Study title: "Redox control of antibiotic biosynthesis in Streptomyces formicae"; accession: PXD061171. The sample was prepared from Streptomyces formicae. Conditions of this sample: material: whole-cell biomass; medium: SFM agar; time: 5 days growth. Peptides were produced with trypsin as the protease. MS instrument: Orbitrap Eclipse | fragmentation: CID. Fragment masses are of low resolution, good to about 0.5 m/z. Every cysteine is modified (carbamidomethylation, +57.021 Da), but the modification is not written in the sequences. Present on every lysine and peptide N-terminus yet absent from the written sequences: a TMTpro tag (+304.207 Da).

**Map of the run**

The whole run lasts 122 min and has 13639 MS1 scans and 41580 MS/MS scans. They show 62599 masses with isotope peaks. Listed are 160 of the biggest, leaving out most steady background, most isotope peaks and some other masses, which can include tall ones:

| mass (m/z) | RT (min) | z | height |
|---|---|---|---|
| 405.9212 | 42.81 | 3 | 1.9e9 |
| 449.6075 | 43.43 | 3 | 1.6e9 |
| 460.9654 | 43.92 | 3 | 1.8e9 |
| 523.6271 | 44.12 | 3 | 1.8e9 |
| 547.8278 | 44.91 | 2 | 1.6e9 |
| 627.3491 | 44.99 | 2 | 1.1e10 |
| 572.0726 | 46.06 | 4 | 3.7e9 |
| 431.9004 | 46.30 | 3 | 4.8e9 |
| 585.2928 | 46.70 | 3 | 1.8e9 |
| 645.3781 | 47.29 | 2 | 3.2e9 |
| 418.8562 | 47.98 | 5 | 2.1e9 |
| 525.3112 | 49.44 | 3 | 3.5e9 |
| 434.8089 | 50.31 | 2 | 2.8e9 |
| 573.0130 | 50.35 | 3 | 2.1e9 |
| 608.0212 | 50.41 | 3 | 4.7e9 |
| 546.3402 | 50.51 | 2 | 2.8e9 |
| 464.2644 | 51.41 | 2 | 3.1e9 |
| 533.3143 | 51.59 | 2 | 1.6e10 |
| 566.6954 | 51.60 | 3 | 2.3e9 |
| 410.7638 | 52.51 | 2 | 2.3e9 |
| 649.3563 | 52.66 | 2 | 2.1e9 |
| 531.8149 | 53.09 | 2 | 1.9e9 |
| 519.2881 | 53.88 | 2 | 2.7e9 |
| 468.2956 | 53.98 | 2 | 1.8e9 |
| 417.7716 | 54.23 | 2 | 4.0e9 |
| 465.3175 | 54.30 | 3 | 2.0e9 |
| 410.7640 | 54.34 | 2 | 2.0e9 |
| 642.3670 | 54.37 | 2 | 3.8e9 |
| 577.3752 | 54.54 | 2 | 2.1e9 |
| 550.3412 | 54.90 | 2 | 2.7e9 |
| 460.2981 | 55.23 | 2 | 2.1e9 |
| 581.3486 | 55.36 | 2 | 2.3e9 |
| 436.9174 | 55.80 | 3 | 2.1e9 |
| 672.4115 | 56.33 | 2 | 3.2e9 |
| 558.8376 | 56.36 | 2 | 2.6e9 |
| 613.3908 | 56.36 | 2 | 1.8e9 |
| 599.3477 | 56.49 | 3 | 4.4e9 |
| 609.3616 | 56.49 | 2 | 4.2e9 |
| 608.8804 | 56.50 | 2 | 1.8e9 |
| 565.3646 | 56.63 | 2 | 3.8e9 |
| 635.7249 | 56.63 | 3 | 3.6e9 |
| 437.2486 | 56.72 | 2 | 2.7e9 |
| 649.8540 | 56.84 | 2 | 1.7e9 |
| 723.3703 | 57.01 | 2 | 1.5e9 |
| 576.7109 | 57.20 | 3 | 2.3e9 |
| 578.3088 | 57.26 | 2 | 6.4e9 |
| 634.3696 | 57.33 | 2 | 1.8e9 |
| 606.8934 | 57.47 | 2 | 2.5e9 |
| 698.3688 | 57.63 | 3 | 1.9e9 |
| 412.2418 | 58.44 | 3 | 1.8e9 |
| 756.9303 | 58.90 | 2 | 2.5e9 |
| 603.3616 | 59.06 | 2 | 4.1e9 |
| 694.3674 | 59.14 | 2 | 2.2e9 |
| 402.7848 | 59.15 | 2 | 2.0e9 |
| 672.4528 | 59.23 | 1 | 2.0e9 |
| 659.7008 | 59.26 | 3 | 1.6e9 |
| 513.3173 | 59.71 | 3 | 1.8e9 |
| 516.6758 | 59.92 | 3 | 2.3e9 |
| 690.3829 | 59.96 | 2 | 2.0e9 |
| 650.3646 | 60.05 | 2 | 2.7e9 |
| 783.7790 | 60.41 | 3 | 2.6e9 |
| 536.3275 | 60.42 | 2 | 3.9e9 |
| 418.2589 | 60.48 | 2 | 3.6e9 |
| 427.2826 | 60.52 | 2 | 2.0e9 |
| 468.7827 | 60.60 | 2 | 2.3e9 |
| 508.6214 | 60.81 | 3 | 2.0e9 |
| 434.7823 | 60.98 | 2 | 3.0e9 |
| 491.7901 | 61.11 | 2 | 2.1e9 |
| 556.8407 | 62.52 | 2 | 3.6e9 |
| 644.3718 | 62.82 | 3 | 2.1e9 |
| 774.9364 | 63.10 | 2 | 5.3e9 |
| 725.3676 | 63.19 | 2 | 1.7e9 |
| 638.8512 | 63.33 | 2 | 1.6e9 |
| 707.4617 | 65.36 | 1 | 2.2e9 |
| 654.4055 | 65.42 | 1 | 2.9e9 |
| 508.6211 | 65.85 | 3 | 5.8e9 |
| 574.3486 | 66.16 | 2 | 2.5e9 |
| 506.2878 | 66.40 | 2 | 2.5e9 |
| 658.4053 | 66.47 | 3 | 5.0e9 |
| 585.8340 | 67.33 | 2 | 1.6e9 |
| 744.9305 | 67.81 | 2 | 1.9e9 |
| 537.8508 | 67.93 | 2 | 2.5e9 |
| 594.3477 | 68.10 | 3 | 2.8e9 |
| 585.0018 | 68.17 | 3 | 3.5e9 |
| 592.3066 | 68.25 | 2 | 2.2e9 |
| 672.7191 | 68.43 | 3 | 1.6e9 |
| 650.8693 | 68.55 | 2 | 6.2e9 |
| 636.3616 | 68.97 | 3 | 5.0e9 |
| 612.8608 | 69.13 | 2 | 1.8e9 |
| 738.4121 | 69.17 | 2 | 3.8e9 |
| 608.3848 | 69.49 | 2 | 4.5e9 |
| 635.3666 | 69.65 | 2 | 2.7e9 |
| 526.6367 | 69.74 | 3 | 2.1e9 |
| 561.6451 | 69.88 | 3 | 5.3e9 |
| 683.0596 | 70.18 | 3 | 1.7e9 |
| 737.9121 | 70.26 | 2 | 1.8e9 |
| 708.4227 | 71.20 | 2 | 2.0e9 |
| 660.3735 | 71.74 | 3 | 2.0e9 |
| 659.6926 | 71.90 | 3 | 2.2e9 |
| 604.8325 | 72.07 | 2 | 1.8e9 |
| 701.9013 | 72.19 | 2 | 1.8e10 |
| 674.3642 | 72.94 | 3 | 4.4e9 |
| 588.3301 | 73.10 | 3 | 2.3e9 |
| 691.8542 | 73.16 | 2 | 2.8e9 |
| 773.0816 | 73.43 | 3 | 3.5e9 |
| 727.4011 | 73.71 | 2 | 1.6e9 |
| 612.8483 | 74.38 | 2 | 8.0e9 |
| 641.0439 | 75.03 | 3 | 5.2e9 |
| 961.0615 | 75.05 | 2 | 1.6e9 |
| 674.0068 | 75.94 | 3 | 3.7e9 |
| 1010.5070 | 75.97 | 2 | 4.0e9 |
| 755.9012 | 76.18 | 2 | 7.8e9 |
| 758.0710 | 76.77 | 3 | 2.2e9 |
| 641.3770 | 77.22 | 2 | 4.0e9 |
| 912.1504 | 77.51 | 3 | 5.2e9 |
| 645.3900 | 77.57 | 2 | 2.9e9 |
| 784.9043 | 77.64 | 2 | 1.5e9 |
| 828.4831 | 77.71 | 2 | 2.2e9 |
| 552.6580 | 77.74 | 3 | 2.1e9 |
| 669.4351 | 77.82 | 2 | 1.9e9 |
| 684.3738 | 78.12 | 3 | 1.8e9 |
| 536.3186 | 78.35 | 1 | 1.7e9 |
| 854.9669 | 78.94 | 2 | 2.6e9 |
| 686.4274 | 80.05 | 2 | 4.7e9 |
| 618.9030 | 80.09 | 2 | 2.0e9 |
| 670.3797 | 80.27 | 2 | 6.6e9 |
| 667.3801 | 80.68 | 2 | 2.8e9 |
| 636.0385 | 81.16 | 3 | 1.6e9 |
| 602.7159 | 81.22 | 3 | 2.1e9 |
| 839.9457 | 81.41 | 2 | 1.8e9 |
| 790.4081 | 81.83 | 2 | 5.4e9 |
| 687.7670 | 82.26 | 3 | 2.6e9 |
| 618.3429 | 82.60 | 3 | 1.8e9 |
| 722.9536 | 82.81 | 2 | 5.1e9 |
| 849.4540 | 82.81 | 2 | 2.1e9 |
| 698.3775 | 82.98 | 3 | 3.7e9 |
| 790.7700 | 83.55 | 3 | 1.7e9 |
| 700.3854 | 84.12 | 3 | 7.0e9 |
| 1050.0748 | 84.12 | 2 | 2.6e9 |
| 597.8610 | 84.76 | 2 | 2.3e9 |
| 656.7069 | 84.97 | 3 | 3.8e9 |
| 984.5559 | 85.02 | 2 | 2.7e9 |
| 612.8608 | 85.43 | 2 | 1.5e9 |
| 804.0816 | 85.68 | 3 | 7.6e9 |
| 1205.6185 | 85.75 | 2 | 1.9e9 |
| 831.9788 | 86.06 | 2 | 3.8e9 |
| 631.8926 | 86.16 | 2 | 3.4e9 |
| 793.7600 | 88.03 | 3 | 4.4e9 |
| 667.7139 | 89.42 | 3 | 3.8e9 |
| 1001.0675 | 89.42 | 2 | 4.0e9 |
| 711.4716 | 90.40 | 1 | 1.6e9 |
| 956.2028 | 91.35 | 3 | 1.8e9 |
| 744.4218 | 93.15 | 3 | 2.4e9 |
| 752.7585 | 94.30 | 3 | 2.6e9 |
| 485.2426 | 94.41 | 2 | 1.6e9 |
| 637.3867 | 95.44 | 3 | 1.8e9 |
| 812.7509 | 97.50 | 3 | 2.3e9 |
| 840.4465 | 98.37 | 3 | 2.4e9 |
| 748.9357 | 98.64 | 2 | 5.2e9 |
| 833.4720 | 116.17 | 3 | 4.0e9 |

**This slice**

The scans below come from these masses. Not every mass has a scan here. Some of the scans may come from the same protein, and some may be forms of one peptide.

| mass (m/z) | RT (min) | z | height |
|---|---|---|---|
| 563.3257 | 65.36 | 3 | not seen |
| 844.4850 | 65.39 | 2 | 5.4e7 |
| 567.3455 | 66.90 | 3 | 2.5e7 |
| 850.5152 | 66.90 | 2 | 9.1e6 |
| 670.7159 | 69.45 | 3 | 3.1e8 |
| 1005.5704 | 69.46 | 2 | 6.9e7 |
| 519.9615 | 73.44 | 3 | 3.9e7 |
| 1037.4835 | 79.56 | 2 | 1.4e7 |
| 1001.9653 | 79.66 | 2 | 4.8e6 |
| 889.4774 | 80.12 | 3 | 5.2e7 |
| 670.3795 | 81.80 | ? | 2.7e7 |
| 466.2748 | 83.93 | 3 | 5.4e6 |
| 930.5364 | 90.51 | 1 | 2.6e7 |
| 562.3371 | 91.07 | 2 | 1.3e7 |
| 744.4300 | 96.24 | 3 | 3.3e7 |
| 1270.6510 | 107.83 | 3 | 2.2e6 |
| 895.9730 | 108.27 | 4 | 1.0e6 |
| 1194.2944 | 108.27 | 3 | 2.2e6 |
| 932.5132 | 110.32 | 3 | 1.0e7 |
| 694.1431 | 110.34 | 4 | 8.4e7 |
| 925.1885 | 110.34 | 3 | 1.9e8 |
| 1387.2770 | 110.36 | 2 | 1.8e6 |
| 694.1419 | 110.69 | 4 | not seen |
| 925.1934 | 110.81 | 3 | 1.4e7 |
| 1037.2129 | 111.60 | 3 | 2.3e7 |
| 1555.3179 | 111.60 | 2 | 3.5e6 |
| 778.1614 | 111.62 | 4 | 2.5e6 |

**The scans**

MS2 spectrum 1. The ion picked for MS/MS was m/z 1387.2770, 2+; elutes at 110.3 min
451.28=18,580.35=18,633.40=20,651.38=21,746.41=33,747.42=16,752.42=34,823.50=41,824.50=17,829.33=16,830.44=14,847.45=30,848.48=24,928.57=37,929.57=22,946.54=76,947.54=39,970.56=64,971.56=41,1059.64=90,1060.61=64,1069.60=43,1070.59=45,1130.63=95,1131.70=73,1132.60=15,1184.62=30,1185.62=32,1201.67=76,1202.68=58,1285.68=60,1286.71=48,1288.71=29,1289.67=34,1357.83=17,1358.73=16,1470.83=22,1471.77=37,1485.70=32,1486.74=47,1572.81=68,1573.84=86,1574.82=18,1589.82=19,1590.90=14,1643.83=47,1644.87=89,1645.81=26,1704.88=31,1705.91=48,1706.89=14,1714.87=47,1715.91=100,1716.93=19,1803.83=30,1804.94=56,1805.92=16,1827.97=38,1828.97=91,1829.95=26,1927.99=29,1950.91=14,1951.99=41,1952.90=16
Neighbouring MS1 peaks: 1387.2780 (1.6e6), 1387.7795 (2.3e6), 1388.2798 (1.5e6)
Putative peptide: DVNLTVLAASSLTDVFATAEK
Estimated confidence: 99%
Protein: Molybdenum ABC transporter, periplasmic molybdenum-binding protein ModA (KY5_2512c, A0A291Q6W7)
Ions assigned:
mz,ion
451.28,y1
580.35,y2
633.40,b3 or y3-H2O
651.38,y3
746.41,b4
747.42,b4 13C
752.42,y4
823.50,y5
824.50,y5 13C
829.33,b5-H2O
847.45,b5
928.57,b6-H2O
946.54,b6
947.54,b6 13C
970.56,y6
971.56,y6 13C
1059.64,b7
1060.61,b7 13C
1069.60,y7
1130.63,b8
1131.70,b8 13C
1184.62,y8 or b9-NH3
1201.67,b9
1202.68,b9 13C
1285.68,y9
1286.71,y9 13C
1288.71,b10
1357.83,b11-H2O
1470.83,b12-H2O
1471.77,b12-NH3
1485.70,y11
1572.81,y12
1589.82,b13
1590.90,b13 13C
1643.83,y13
1704.88,b14
1714.87,y14
1827.97,y15
1950.91,b16

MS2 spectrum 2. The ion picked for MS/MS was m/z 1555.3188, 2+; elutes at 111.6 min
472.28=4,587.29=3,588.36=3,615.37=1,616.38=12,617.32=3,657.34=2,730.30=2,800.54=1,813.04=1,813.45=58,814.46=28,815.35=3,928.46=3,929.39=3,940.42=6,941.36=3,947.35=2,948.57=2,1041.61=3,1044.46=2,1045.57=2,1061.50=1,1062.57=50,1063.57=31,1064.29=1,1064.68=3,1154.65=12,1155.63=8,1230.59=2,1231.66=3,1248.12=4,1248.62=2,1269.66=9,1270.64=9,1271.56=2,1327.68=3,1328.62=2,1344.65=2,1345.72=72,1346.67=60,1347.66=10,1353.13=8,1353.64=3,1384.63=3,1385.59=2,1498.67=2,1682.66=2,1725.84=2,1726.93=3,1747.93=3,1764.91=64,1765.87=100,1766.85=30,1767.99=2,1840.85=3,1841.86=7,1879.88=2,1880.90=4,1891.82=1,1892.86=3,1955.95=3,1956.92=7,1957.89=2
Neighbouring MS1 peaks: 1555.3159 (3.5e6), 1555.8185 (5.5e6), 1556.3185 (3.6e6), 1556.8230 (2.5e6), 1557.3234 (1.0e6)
Putative peptide: TPLPSFDPADPLGIDDLLDPEDLAIR
Estimated confidence: 99%
Protein: Glutaryl-CoA dehydrogenase (KY5_1637c, A0A291Q586)
Ions assigned:
mz,ion
472.28,y4
587.29,y5
616.38,b3
617.32,b3 13C
800.54,b5
813.45,y7
814.46,y7 13C
928.46,y8
940.42,y17++
1041.61,y9
1044.46,b7-H2O
1062.57,b7
1063.57,b7 13C
1154.65,y10
1230.59,b9
1269.66,y11
1327.68,b10-H2O
1345.72,b10
1346.67,b10 13C
1353.13,y25++
1384.63,y12
1385.59,y12 13C
1725.84,b14
1726.93,b14 13C
1747.93,y16-NH3
1764.91,y16
1840.85,b15
1955.95,b16

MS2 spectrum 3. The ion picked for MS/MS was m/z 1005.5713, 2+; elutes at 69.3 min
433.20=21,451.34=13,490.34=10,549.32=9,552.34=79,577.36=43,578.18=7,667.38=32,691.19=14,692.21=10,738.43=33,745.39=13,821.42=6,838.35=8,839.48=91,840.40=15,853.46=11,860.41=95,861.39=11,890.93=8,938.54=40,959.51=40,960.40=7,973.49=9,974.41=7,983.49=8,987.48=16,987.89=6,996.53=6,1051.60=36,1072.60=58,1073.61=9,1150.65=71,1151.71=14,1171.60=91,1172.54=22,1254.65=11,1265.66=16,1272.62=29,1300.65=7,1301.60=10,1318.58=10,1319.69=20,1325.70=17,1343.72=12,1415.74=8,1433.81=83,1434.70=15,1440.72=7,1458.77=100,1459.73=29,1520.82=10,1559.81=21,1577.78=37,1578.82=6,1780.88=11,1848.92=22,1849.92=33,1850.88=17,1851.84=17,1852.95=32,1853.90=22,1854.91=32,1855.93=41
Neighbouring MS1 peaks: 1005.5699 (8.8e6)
Putative peptide: QGSPADVLVTADTK
Estimated confidence: 99%
Protein: Molybdenum ABC transporter, periplasmic molybdenum-binding protein ModA (KY5_2512c, A0A291Q6W7)
Ions assigned:
mz,ion
433.20,b1
451.34,y1
490.34,b2
549.32,a3
552.34,y2
577.36,b3
578.18,b3 13C
667.38,y3
738.43,y4
745.39,b5
821.42,y5-H2O
839.48,y5
840.40,y5 13C
860.41,b6
861.39,b6 13C
938.54,y6
959.51,b7
960.40,b7 13C
996.53,prec-H2O++
1051.60,y7
1072.60,b8
1073.61,b8 13C
1150.65,y8
1151.71,y8 13C
1171.60,b9
1172.54,b9 13C
1254.65,b10-H2O
1265.66,y9
1272.62,b10
1319.69,y10-NH3
1325.70,b11-H2O
1343.72,b11
1415.74,y11-H2O
1433.81,y11
1434.70,y11 13C
1440.72,b12-H2O
1458.77,b12
1459.73,b12 13C
1520.82,y12
1559.81,b13
1577.78,y13
1578.82,y13 13C

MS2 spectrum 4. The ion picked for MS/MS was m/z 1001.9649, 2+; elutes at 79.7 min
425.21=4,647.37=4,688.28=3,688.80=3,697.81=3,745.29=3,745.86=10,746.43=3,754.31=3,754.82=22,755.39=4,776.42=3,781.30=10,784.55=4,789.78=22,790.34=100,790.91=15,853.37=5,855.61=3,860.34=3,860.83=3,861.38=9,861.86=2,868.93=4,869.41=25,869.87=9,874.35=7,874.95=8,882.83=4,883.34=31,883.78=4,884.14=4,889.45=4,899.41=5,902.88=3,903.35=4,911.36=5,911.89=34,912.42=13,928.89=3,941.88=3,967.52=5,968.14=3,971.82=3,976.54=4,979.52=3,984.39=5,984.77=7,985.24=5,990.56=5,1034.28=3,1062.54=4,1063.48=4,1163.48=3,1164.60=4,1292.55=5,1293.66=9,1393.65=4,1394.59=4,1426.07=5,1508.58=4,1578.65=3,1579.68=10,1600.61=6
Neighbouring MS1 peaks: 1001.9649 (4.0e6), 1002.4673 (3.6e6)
Putative peptide: VWGHDYTETNAWGY
Estimated confidence: 99%
Protein: Alpha-1,2-mannosidase (KY5_6162c, A0A291QH95)
Ions assigned:
mz,ion
425.21,y3
647.37,b3
754.82,b10++
784.55,b4
790.34,b11++
883.34,b12++
899.41,b5
911.89,b13++
1062.54,b6
1163.48,b7
1292.55,b8
1393.65,b9
1394.59,b9 13C
1578.65,b11

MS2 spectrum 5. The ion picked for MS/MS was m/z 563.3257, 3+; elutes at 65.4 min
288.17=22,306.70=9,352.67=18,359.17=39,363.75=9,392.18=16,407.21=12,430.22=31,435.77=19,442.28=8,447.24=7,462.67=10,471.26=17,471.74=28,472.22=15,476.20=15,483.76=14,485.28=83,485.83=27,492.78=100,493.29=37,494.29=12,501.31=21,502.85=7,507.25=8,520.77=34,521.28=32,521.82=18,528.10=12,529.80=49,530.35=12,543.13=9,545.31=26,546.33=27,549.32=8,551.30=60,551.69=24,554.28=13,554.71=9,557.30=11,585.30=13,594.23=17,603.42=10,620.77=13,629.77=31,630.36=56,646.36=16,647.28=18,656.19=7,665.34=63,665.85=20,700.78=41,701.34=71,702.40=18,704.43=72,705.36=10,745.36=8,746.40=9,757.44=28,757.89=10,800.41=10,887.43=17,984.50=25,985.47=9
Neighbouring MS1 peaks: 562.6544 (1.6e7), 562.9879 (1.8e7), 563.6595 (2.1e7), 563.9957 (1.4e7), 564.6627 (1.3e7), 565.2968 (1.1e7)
Putative peptide: AAVGTPSVAEAAALR
Estimated confidence: 99%
Protein: Aminotransferase (KY5_1773, A0A291Q4X3)
Ions assigned:
mz,ion
288.17,y2
359.17,y3
430.22,y4
447.24,b2
485.28,b8-H2O++
492.78,y10++
501.31,y5
520.77,b9-H2O++
529.80,b9++
546.33,b3
557.30,prec-H2O+++
585.30,b4-H2O or b10-H2O++
594.23,b10++
603.42,b4
629.77,b11++
630.36,y6
656.19,b12-H2O++
665.34,b12++
700.78,b13++
701.34,y7
702.40,y7 13C
704.43,b5
705.36,b5 13C
757.44,b14++
800.41,y8
887.43,y9
984.50,y10
985.47,y10 13C

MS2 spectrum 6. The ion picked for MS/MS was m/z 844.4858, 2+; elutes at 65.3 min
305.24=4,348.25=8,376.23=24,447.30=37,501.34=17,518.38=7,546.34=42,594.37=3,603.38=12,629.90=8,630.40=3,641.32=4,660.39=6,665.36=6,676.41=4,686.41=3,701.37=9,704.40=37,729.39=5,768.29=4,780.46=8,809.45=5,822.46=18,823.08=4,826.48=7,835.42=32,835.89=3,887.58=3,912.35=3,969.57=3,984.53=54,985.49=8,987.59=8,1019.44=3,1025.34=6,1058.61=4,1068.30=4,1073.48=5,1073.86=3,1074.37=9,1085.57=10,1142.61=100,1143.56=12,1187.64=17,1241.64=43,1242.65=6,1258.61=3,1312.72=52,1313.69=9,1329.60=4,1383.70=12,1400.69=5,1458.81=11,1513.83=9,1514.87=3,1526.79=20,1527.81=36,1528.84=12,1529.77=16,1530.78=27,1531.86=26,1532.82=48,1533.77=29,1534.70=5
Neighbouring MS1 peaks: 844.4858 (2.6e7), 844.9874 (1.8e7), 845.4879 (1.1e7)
Same neutral mass as scan 5, in a different charge state and at about the same time. Recurring here: that scan's b3, b4, b5, y5, y6, y7, y9 and y10.
Putative peptide: AAVGTPSVAEAAALR
Estimated confidence: 99%
Protein: Aminotransferase (KY5_1773, A0A291Q4X3)
Ions assigned:
mz,ion
348.25,a1
376.23,b1
447.30,b2
501.34,y5
518.38,a3
546.34,b3
603.38,b4
630.40,y6
676.41,a5
686.41,b5-H2O
701.37,y7
704.40,b5
835.42,prec-H2O++
887.58,y9
969.57,b8-H2O
984.53,y10
985.49,y10 13C
987.59,b8
1058.61,b9
1085.57,y11
1142.61,y12
1143.56,y12 13C
1187.64,b10
1241.64,y13
1242.65,y13 13C
1258.61,b11
1312.72,y14
1313.69,y14 13C
1329.60,b12
1383.70,b13-NH3
1400.69,b13
1513.83,b14
1514.87,b14 13C

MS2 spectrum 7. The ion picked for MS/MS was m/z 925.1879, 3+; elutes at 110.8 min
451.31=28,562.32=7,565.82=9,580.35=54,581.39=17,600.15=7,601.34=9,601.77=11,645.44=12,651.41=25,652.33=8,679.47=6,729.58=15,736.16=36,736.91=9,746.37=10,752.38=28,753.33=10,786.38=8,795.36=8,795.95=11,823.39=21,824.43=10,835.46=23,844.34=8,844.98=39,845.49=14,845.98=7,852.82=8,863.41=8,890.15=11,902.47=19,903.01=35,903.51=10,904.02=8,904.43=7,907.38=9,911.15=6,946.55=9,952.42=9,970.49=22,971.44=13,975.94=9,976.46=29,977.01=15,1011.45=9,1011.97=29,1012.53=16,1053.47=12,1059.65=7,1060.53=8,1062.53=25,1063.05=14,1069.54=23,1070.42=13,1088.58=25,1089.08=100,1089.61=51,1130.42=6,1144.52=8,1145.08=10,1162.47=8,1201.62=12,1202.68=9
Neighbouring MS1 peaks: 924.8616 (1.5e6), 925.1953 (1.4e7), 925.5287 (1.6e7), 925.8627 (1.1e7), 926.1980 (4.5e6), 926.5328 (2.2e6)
Same neutral mass as scan 1, in a different charge state and at about the same time. Recurring here: that scan's b9, y1, y2, y3, y4, y5, y6 and y7.
Putative peptide: DVNLTVLAASSLTDVFATAEK
Estimated confidence: 99%
Protein: Molybdenum ABC transporter, periplasmic molybdenum-binding protein ModA (KY5_2512c, A0A291Q6W7)
Ions assigned:
mz,ion
451.31,y1
562.32,y2-H2O
580.35,y2
581.39,y2 13C
651.41,y3
652.33,y3 13C
679.47,b11-H2O++
736.16,b12-H2O++
746.37,b4
752.38,y4
753.33,y4 13C
795.95,b13++
823.39,y5
824.43,y5 13C
852.82,b14++
902.47,b15++
946.55,b6
970.49,y6
971.44,y6 13C
976.46,b16++
1011.97,b17++
1059.65,b7
1069.54,y7
1070.42,y7 13C
1088.58,b19-H2O++
1201.62,b9
1202.68,b9 13C

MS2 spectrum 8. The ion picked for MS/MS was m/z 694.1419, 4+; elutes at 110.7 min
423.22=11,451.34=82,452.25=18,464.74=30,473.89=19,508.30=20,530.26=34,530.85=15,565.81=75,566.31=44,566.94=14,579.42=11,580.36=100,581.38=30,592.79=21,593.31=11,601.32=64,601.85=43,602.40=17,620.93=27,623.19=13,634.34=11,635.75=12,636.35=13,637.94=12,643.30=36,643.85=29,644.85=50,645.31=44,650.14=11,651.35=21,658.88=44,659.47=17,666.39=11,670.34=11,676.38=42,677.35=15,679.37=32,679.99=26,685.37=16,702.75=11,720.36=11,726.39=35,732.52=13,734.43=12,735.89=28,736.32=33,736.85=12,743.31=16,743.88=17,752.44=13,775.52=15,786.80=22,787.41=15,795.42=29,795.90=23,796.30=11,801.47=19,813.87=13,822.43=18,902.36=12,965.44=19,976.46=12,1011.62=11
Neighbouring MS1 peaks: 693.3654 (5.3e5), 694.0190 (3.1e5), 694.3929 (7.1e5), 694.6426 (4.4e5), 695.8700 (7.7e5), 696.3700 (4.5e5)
Same neutral mass as scan 1, at another charge and at about the same time. The peaks in common include that scan's y1, y2, y3 and y4.
Putative peptide: DVNLTVLAASSLTDVFATAEK
Estimated confidence: 90%
Protein: Molybdenum ABC transporter, periplasmic molybdenum-binding protein ModA (KY5_2512c, A0A291Q6W7)
Ions assigned:
mz,ion
451.34,y1
452.25,y1 13C
580.36,y2
581.38,y2 13C
644.85,b10++
651.35,y3
679.37,b11-H2O++
734.43,y4-H2O or y11-H2O++
752.44,y4
795.42,b13++
822.43,y13++
1011.62,b17++

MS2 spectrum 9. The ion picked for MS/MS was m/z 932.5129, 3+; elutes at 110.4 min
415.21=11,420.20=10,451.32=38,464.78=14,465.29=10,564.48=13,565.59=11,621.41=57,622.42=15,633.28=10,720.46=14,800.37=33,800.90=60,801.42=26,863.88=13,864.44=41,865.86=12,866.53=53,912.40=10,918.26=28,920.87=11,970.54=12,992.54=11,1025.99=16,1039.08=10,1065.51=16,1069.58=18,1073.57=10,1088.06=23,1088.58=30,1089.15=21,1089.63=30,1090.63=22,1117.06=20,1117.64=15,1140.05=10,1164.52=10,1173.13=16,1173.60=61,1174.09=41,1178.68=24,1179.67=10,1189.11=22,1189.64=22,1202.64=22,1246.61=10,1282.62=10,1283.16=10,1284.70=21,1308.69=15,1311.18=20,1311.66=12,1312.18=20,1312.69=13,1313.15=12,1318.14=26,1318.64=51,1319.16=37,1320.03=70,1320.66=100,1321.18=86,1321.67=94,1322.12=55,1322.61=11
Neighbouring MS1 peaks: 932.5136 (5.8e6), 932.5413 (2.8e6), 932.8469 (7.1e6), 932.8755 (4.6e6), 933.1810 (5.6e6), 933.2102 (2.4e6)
Putative peptide: DVNLTVLAASSLTDVFATAEK with a sodium ion in place of a proton (+21.982 Da) (unlocalised)
Estimated confidence: 40%
Close rivals: something unlisted (confidence 60%)
Protein: Molybdenum ABC transporter, periplasmic molybdenum-binding protein ModA (KY5_2512c, A0A291Q6W7), if the peptide is right
Ions assigned:
mz,ion
420.20,b1
451.32,y1
633.28,b3
864.44,b14++
970.54,y6
1025.99,y17++
1069.58,y7
1173.60,b20++
1189.11,y20++
1189.64,y8-NH3

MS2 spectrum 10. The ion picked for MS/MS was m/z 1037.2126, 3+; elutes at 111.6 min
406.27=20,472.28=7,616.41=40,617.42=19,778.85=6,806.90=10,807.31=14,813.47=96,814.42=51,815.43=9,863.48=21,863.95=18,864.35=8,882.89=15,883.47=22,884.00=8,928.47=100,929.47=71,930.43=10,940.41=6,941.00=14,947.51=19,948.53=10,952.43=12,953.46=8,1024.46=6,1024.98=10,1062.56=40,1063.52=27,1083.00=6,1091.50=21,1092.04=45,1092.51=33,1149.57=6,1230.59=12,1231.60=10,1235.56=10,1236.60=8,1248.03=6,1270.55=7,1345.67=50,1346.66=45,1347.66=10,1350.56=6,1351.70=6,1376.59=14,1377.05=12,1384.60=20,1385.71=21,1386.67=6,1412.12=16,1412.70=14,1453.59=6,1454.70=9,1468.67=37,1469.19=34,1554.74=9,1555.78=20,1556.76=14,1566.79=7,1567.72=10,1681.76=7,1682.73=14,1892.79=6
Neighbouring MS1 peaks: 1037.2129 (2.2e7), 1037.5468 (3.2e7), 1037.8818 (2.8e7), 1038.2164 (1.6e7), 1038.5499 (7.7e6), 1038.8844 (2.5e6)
Same neutral mass as scan 2, at another charge and at about the same time. Shared peaks include scan 2's b7, b9, b10, y4, y7, y8, y12 and y17++.
Putative peptide: TPLPSFDPADPLGIDDLLDPEDLAIR
Estimated confidence: 90%
Protein: Glutaryl-CoA dehydrogenase (KY5_1637c, A0A291Q586)
Ions assigned:
mz,ion
406.27,b1
472.28,y4
616.41,b3
617.42,b3 13C
807.31,b13++
813.47,y7
814.42,y7 13C
863.48,b14++
883.47,y16++
928.47,y8
929.47,y8 13C
940.41,y17++
947.51,b6
948.53,b6 13C
1024.98,y19++
1062.56,b7
1063.52,b7 13C
1092.04,b18++
1149.57,b19++
1230.59,b9
1231.60,b9 13C
1248.03,y23++
1345.67,b10
1346.66,b10 13C
1376.59,b23++
1384.60,y12
1385.71,y12 13C
1412.12,b24++
1468.67,b25++
1554.74,y14
1555.78,b12
1556.76,b12 13C

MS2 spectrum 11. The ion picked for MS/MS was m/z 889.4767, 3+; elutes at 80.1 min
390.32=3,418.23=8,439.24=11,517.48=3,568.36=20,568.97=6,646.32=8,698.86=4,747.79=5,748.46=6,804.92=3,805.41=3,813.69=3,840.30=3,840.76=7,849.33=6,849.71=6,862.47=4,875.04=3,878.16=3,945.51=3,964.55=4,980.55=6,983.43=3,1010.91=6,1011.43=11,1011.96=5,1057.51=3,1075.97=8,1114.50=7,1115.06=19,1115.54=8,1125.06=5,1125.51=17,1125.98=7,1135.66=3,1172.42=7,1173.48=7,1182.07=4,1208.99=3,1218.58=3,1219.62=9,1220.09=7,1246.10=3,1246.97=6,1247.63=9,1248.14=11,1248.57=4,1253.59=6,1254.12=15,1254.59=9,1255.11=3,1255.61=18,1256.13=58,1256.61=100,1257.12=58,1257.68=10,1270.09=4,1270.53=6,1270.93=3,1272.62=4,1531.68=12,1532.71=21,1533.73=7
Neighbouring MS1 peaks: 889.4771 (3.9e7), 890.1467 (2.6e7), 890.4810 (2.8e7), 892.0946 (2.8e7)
Putative peptide: IVEGKPYVNNGFWDTYR
Estimated confidence: 99%
Protein: Alpha-1,2-mannosidase (KY5_6162c, A0A291QH95)
Ions assigned:
mz,ion
390.32,a1
418.23,b1
439.24,y3
517.48,b2
568.36,b5++
646.32,b3
804.92,b9++
1011.43,y14++
1075.97,y15++
1115.06,b14++
1125.51,y16++
1135.66,b5
1172.42,y9
1254.59,y10-NH3
1531.68,y12

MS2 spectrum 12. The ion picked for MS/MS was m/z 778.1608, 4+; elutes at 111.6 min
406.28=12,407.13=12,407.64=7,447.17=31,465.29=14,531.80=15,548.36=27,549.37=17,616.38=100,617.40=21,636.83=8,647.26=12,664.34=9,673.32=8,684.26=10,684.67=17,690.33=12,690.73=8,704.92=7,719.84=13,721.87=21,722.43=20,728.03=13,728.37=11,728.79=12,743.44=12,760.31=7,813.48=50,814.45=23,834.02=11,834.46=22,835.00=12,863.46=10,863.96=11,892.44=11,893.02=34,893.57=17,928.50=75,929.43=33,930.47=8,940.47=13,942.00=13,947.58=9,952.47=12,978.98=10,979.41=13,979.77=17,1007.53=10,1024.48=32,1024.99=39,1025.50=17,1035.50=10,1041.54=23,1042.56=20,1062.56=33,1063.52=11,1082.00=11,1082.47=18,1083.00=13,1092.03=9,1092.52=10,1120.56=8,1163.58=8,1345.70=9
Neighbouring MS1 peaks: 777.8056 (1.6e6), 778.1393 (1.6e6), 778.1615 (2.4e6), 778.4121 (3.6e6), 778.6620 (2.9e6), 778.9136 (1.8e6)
The same neutral mass as scan 10, in a different charge state and at about the same time. Shared peaks include scan 10's b7, b10, b14++, b18++, y7, y8, y17++ and y19++.
Putative peptide: TPLPSFDPADPLGIDDLLDPEDLAIR
Estimated confidence: 90%
Protein: Glutaryl-CoA dehydrogenase (KY5_1637c, A0A291Q586)
Ions assigned:
mz,ion
406.28,b1
407.64,y7++
616.38,b3
617.40,b3 13C
673.32,b10++
813.48,y7
814.45,y7 13C
834.46,y15++
863.96,b14++
928.50,y8
929.43,y8 13C
940.47,y17++
947.58,b6
978.98,b16++
1024.99,y19++
1035.50,b17++
1041.54,y9
1062.56,b7
1063.52,b7 13C
1082.00,y20++
1092.03,b18++
1345.70,b10

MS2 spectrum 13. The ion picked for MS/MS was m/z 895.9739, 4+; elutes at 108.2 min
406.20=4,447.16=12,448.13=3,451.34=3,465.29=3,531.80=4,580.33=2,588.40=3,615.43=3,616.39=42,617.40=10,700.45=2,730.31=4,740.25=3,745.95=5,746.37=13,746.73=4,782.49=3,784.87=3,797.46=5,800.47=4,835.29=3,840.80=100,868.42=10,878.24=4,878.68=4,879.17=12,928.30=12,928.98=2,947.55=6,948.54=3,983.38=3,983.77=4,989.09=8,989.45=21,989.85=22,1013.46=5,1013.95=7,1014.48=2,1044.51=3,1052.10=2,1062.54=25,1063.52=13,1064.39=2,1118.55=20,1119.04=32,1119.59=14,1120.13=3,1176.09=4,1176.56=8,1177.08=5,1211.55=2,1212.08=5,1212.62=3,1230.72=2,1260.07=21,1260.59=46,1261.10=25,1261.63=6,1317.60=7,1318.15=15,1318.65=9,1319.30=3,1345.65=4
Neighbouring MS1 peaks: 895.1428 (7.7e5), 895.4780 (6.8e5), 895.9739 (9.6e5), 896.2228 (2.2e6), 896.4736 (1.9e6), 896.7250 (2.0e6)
Against scan 2, this peptide measures about 471.24 Da heavier. The peaks in common include that scan's b3, b5, b7, b9 and b10. Shifted by that mass, divided by the ion's charge: that scan's y17++ to 1176.09 (y21++ here).
Putative peptide: TPLPSFDPADPLGIDDLLDPEDLAIRDTVR
Estimated confidence: 90%
Protein: Glutaryl-CoA dehydrogenase (KY5_1637c, A0A291Q586)
Ions assigned:
mz,ion
406.20,b1
588.40,a3
616.39,b3
617.40,b3 13C
746.37,y20+++
782.49,b5-H2O
800.47,b5
840.80,y23+++
879.17,y24+++
928.30,y16++ or y25+++
947.55,b6
948.54,b6 13C
989.45,y27+++
1013.46,y18++
1044.51,b7-H2O
1062.54,b7
1063.52,b7 13C
1119.04,y20++
1176.09,y21++
1211.55,y22++
1212.62,b9-H2O
1230.72,b9
1260.59,y23++
1318.15,y24++
1345.65,b10

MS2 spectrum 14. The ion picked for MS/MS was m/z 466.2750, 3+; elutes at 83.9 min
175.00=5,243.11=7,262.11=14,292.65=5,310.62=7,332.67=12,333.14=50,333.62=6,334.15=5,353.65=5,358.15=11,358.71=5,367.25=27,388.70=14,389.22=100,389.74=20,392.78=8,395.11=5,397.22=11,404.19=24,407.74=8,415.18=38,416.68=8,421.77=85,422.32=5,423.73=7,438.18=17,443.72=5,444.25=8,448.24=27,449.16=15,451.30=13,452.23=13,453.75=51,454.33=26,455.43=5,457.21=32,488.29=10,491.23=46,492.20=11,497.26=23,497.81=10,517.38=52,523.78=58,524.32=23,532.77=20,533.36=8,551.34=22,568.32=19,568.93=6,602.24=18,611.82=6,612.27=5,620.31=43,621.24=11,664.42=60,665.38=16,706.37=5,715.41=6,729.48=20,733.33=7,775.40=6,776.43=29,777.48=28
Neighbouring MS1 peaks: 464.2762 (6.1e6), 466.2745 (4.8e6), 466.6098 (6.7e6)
Putative peptide: FVLLESAASR
Estimated confidence: 99%
Protein: Bifunctional F420 biosynthesis protein FbiB (fbiB, A0A291Q8U7)
Ions assigned:
mz,ion
175.00,y1
262.11,y2
310.62,y6++
333.14,y3
367.25,y7++
404.19,y4
423.73,y8++
452.23,b1
453.75,b5++
488.29,b6-H2O++
491.23,y5
492.20,y5 13C
497.26,b6++
523.78,b7-H2O++
532.77,b7++
551.34,b2
568.32,b8++
611.82,b9++
620.31,y6
621.24,y6 13C
664.42,b3
665.38,b3 13C
733.33,y7

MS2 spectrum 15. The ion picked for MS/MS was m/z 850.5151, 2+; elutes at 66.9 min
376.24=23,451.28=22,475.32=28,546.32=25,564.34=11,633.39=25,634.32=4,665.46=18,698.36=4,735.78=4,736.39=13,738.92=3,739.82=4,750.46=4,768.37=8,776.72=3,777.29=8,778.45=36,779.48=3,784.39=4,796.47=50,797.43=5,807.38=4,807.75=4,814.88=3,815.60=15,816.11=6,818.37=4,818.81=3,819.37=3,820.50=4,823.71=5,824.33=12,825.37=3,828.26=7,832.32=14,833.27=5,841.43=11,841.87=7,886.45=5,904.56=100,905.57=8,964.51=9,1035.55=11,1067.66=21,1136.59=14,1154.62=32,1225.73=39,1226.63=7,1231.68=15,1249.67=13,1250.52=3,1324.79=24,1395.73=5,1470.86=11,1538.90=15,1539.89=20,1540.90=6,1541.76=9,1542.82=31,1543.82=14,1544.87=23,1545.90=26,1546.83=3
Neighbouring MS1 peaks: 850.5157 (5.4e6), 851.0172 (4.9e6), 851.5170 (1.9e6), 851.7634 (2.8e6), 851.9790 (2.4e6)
Putative peptide: AVASYPAATLK
Estimated confidence: 99%
Protein: Molybdenum ABC transporter, periplasmic molybdenum-binding protein ModA (KY5_2512c, A0A291Q6W7)
Ions assigned:
mz,ion
376.24,b1
451.28,y1
475.32,b2
546.32,b3
564.34,y2
633.39,b4
634.32,b4 13C
665.46,y3
736.39,y4
768.37,a5
778.45,b5-H2O
779.48,b5-H2O 13C
796.47,b5
797.43,b5 13C
807.38,y5
841.43,prec-H2O++
904.56,y6
905.57,y6 13C
964.51,b7
1035.55,b8
1067.66,y7
1136.59,b9
1154.62,y8
1225.73,y9
1226.63,y9 13C
1231.68,b10-H2O
1249.67,b10
1250.52,b10 13C
1324.79,y10

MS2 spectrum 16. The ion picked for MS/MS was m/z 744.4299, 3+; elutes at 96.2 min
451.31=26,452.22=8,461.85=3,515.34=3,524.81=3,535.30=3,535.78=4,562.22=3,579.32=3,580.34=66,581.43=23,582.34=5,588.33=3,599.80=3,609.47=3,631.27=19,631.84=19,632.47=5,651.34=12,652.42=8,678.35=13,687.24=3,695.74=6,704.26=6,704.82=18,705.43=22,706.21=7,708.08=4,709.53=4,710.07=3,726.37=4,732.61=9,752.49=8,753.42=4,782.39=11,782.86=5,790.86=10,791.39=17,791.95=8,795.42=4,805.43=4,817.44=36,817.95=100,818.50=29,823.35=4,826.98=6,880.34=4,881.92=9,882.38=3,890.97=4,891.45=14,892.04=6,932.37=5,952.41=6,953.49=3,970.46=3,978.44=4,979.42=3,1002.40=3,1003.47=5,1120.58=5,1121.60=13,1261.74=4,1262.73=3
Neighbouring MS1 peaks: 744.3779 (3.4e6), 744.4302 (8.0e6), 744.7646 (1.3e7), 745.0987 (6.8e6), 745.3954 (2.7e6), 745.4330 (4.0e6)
Relative to scan 8, the neutral mass is about 542.27 Da lighter. The peaks in common include that scan's y1, y2, y3 and y4.
Putative peptide: VLAASSLTDVFATAEK
Estimated confidence: 99%
Protein: Molybdenum ABC transporter, periplasmic molybdenum-binding protein ModA (KY5_2512c, A0A291Q6W7)
Ions assigned:
mz,ion
451.31,y1
452.22,y1 13C
580.34,y2
581.43,y2 13C
588.33,b3
631.84,b10++
651.34,y3
704.82,b11++
752.49,y4
753.42,y4 13C
782.39,b13-H2O++ or b13-NH3++
791.39,b13++
817.95,b14-H2O++
823.35,y5
881.92,b15-H2O++
891.45,b15++
970.46,y6
1261.74,b10
1262.73,b10 13C

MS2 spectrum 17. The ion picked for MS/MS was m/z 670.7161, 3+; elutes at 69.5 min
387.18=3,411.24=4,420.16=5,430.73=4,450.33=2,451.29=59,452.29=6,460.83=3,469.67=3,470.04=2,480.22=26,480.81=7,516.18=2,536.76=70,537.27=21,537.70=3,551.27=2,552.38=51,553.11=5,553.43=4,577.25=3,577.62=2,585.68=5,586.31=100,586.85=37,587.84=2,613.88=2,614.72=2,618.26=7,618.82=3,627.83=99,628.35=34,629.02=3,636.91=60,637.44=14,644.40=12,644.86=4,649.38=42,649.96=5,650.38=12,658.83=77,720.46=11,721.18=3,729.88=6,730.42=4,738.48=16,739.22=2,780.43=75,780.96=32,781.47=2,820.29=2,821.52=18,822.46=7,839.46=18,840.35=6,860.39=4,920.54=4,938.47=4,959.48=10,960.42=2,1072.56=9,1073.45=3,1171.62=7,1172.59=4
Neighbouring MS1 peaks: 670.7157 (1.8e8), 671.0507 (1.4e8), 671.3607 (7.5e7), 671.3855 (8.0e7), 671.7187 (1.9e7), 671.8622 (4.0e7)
The same neutral mass as scan 3, at another charge and at about the same time. Recurring here: that scan's b7, b8, b9, y1, y2, y4, y5 and y6.
Putative peptide: QGSPADVLVTADTK
Estimated confidence: 99%
Protein: Molybdenum ABC transporter, periplasmic molybdenum-binding protein ModA (KY5_2512c, A0A291Q6W7)
Ions assigned:
mz,ion
451.29,y1
452.29,y1 13C
480.22,b7++
536.76,b8++
552.38,y2
586.31,b9++
627.83,b10-H2O++
636.91,b10++
649.38,y3-H2O
720.46,y4-H2O
729.88,b12++
738.48,y4
780.43,b13++
821.52,y5-H2O
839.46,y5
840.35,y5 13C
860.39,b6
920.54,y6-H2O
938.47,y6
959.48,b7
960.42,b7 13C
1072.56,b8
1073.45,b8 13C
1171.62,b9
1172.59,b9 13C

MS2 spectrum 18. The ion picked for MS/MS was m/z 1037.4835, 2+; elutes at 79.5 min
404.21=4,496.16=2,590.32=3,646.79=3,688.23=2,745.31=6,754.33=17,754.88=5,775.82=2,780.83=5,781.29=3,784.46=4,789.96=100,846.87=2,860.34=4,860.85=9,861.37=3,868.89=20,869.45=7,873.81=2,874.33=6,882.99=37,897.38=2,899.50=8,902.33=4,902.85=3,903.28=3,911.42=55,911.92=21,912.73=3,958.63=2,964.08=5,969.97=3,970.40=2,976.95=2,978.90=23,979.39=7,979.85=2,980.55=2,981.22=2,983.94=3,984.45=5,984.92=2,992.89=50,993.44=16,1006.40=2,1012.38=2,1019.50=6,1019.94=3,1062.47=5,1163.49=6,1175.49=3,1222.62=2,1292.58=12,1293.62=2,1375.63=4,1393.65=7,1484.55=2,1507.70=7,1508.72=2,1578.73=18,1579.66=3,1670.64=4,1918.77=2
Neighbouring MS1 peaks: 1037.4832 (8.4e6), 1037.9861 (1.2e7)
Against scan 4, the neutral mass is about 71.04 Da heavier. The peaks in common include scan 4's b7, b8, b9, b10++, b11, b11++, b12++ and b13++. Moved by the same mass: that scan's y3 to 496.16 (y4 here).
Putative peptide: VWGHDYTETNAWGYA
Estimated confidence: 99%
Protein: Alpha-1,2-mannosidase (KY5_6162c, A0A291QH95)
Ions assigned:
mz,ion
404.21,b1
496.16,y4
590.32,b2
646.79,b8++
754.33,b10++
784.46,b4
789.96,b11++
882.99,b12++
899.50,b5
911.42,y8
911.92,b13++
992.89,b14++
1012.38,y9
1062.47,b6
1163.49,b7
1175.49,y10
1292.58,b8
1293.62,b8 13C
1375.63,b9-H2O
1393.65,b9
1484.55,y13
1507.70,b10
1508.72,b10 13C
1578.73,b11
1579.66,b11 13C
1670.64,y14

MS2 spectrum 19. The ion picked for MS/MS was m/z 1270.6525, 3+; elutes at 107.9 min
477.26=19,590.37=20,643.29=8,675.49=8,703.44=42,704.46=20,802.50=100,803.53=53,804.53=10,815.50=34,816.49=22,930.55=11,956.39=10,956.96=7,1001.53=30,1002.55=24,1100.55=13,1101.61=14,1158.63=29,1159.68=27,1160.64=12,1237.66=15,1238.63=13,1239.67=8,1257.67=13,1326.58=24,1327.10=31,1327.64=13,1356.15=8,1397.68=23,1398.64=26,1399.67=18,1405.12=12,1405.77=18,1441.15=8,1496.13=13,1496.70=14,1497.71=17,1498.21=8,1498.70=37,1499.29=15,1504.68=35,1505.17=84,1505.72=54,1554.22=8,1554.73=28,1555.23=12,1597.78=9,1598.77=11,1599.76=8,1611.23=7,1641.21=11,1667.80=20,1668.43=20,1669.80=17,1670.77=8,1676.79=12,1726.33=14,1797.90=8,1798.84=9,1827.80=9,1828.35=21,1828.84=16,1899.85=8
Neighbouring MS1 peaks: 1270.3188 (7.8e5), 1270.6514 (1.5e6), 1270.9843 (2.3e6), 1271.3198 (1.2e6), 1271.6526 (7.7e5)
Putative peptide: no peptide assigned

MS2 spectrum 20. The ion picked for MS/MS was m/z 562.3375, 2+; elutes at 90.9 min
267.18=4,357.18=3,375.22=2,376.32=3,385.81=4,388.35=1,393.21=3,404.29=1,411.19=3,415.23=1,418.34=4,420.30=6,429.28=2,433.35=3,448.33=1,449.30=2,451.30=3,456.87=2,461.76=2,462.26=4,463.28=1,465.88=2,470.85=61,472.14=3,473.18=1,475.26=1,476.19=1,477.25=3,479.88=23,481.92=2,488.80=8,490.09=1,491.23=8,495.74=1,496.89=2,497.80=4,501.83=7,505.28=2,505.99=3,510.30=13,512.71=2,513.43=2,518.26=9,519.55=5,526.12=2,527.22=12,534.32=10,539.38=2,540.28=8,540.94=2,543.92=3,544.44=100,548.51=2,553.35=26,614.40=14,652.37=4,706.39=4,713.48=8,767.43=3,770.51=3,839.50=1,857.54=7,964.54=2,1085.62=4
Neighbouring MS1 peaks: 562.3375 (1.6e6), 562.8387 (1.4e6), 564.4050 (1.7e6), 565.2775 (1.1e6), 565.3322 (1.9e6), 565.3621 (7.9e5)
Putative peptide: none found

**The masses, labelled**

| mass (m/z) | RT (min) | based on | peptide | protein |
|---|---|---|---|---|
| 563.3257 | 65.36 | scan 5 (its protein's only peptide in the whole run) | AAVGTPSVAEAAALR | Aminotransferase (A0A291Q4X3) (rests on one peptide) |
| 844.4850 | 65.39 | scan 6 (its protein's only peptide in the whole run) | AAVGTPSVAEAAALR | Aminotransferase (A0A291Q4X3) (rests on one peptide) |
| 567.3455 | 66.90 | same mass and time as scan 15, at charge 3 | AVASYPAATLK | Molybdenum ABC transporter, periplasmic molybdenum-binding protein ModA (A0A291Q6W7) |
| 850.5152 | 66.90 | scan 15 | AVASYPAATLK | Molybdenum ABC transporter, periplasmic molybdenum-binding protein ModA (A0A291Q6W7) |
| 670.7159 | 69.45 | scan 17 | QGSPADVLVTADTK | Molybdenum ABC transporter, periplasmic molybdenum-binding protein ModA (A0A291Q6W7) |
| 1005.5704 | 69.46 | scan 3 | QGSPADVLVTADTK | Molybdenum ABC transporter, periplasmic molybdenum-binding protein ModA (A0A291Q6W7) |
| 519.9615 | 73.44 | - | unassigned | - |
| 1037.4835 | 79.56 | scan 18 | VWGHDYTETNAWGYA | Alpha-1,2-mannosidase (A0A291QH95) |
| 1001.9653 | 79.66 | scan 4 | VWGHDYTETNAWGY | Alpha-1,2-mannosidase (A0A291QH95) |
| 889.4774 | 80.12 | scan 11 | IVEGKPYVNNGFWDTYR | Alpha-1,2-mannosidase (A0A291QH95) |
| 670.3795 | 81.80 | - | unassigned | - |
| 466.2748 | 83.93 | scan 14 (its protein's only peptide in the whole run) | FVLLESAASR | fbiB (rests on one peptide) |
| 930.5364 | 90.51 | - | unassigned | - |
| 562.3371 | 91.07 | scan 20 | unassigned | - |
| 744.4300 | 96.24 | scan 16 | VLAASSLTDVFATAEK | Molybdenum ABC transporter, periplasmic molybdenum-binding protein ModA (A0A291Q6W7) |
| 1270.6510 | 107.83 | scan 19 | unassigned | - |
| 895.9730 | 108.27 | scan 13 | TPLPSFDPADPLGIDDLLDPEDLAIRDTVR | Glutaryl-CoA dehydrogenase (A0A291Q586) |
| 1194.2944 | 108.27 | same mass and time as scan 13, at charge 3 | TPLPSFDPADPLGIDDLLDPEDLAIRDTVR | Glutaryl-CoA dehydrogenase (A0A291Q586) |
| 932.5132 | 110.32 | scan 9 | DVNLTVLAASSLTDVFATAEK with a sodium ion in place of a proton (+21.982 Da); the site is not settled (only a guess) | Molybdenum ABC transporter, periplasmic molybdenum-binding protein ModA (A0A291Q6W7), if the peptide is right |
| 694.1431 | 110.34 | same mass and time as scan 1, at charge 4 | DVNLTVLAASSLTDVFATAEK | Molybdenum ABC transporter, periplasmic molybdenum-binding protein ModA (A0A291Q6W7) |
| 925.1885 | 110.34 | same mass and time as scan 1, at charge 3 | DVNLTVLAASSLTDVFATAEK | Molybdenum ABC transporter, periplasmic molybdenum-binding protein ModA (A0A291Q6W7) |
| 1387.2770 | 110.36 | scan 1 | DVNLTVLAASSLTDVFATAEK | Molybdenum ABC transporter, periplasmic molybdenum-binding protein ModA (A0A291Q6W7) |
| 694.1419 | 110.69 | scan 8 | DVNLTVLAASSLTDVFATAEK | Molybdenum ABC transporter, periplasmic molybdenum-binding protein ModA (A0A291Q6W7) |
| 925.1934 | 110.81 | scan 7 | DVNLTVLAASSLTDVFATAEK | Molybdenum ABC transporter, periplasmic molybdenum-binding protein ModA (A0A291Q6W7) |
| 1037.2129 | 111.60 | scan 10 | TPLPSFDPADPLGIDDLLDPEDLAIR | Glutaryl-CoA dehydrogenase (A0A291Q586) |
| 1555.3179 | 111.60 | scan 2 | TPLPSFDPADPLGIDDLLDPEDLAIR | Glutaryl-CoA dehydrogenase (A0A291Q586) |
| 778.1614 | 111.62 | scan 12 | TPLPSFDPADPLGIDDLLDPEDLAIR | Glutaryl-CoA dehydrogenase (A0A291Q586) |

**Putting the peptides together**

- Scans 1, 3, 7, 8, 15, 16 and 17: 4 peptides of Molybdenum ABC transporter, periplasmic molybdenum-binding protein ModA (KY5_2512c, A0A291Q6W7). These scans cover residues 45-65, 92-105 and 223-233 of its 265 residues. Scan 9 may belong here too.
- Scans 2, 10, 12 and 13: 2 peptides of Glutaryl-CoA dehydrogenase (KY5_1637c, A0A291Q586). These scans cover residues 7-36 of its 398 residues.
- Scans 4, 11 and 18: 3 peptides of Alpha-1,2-mannosidase (KY5_6162c, A0A291QH95). These scans cover residues 719-735 and 922-936 of its 1274 residues.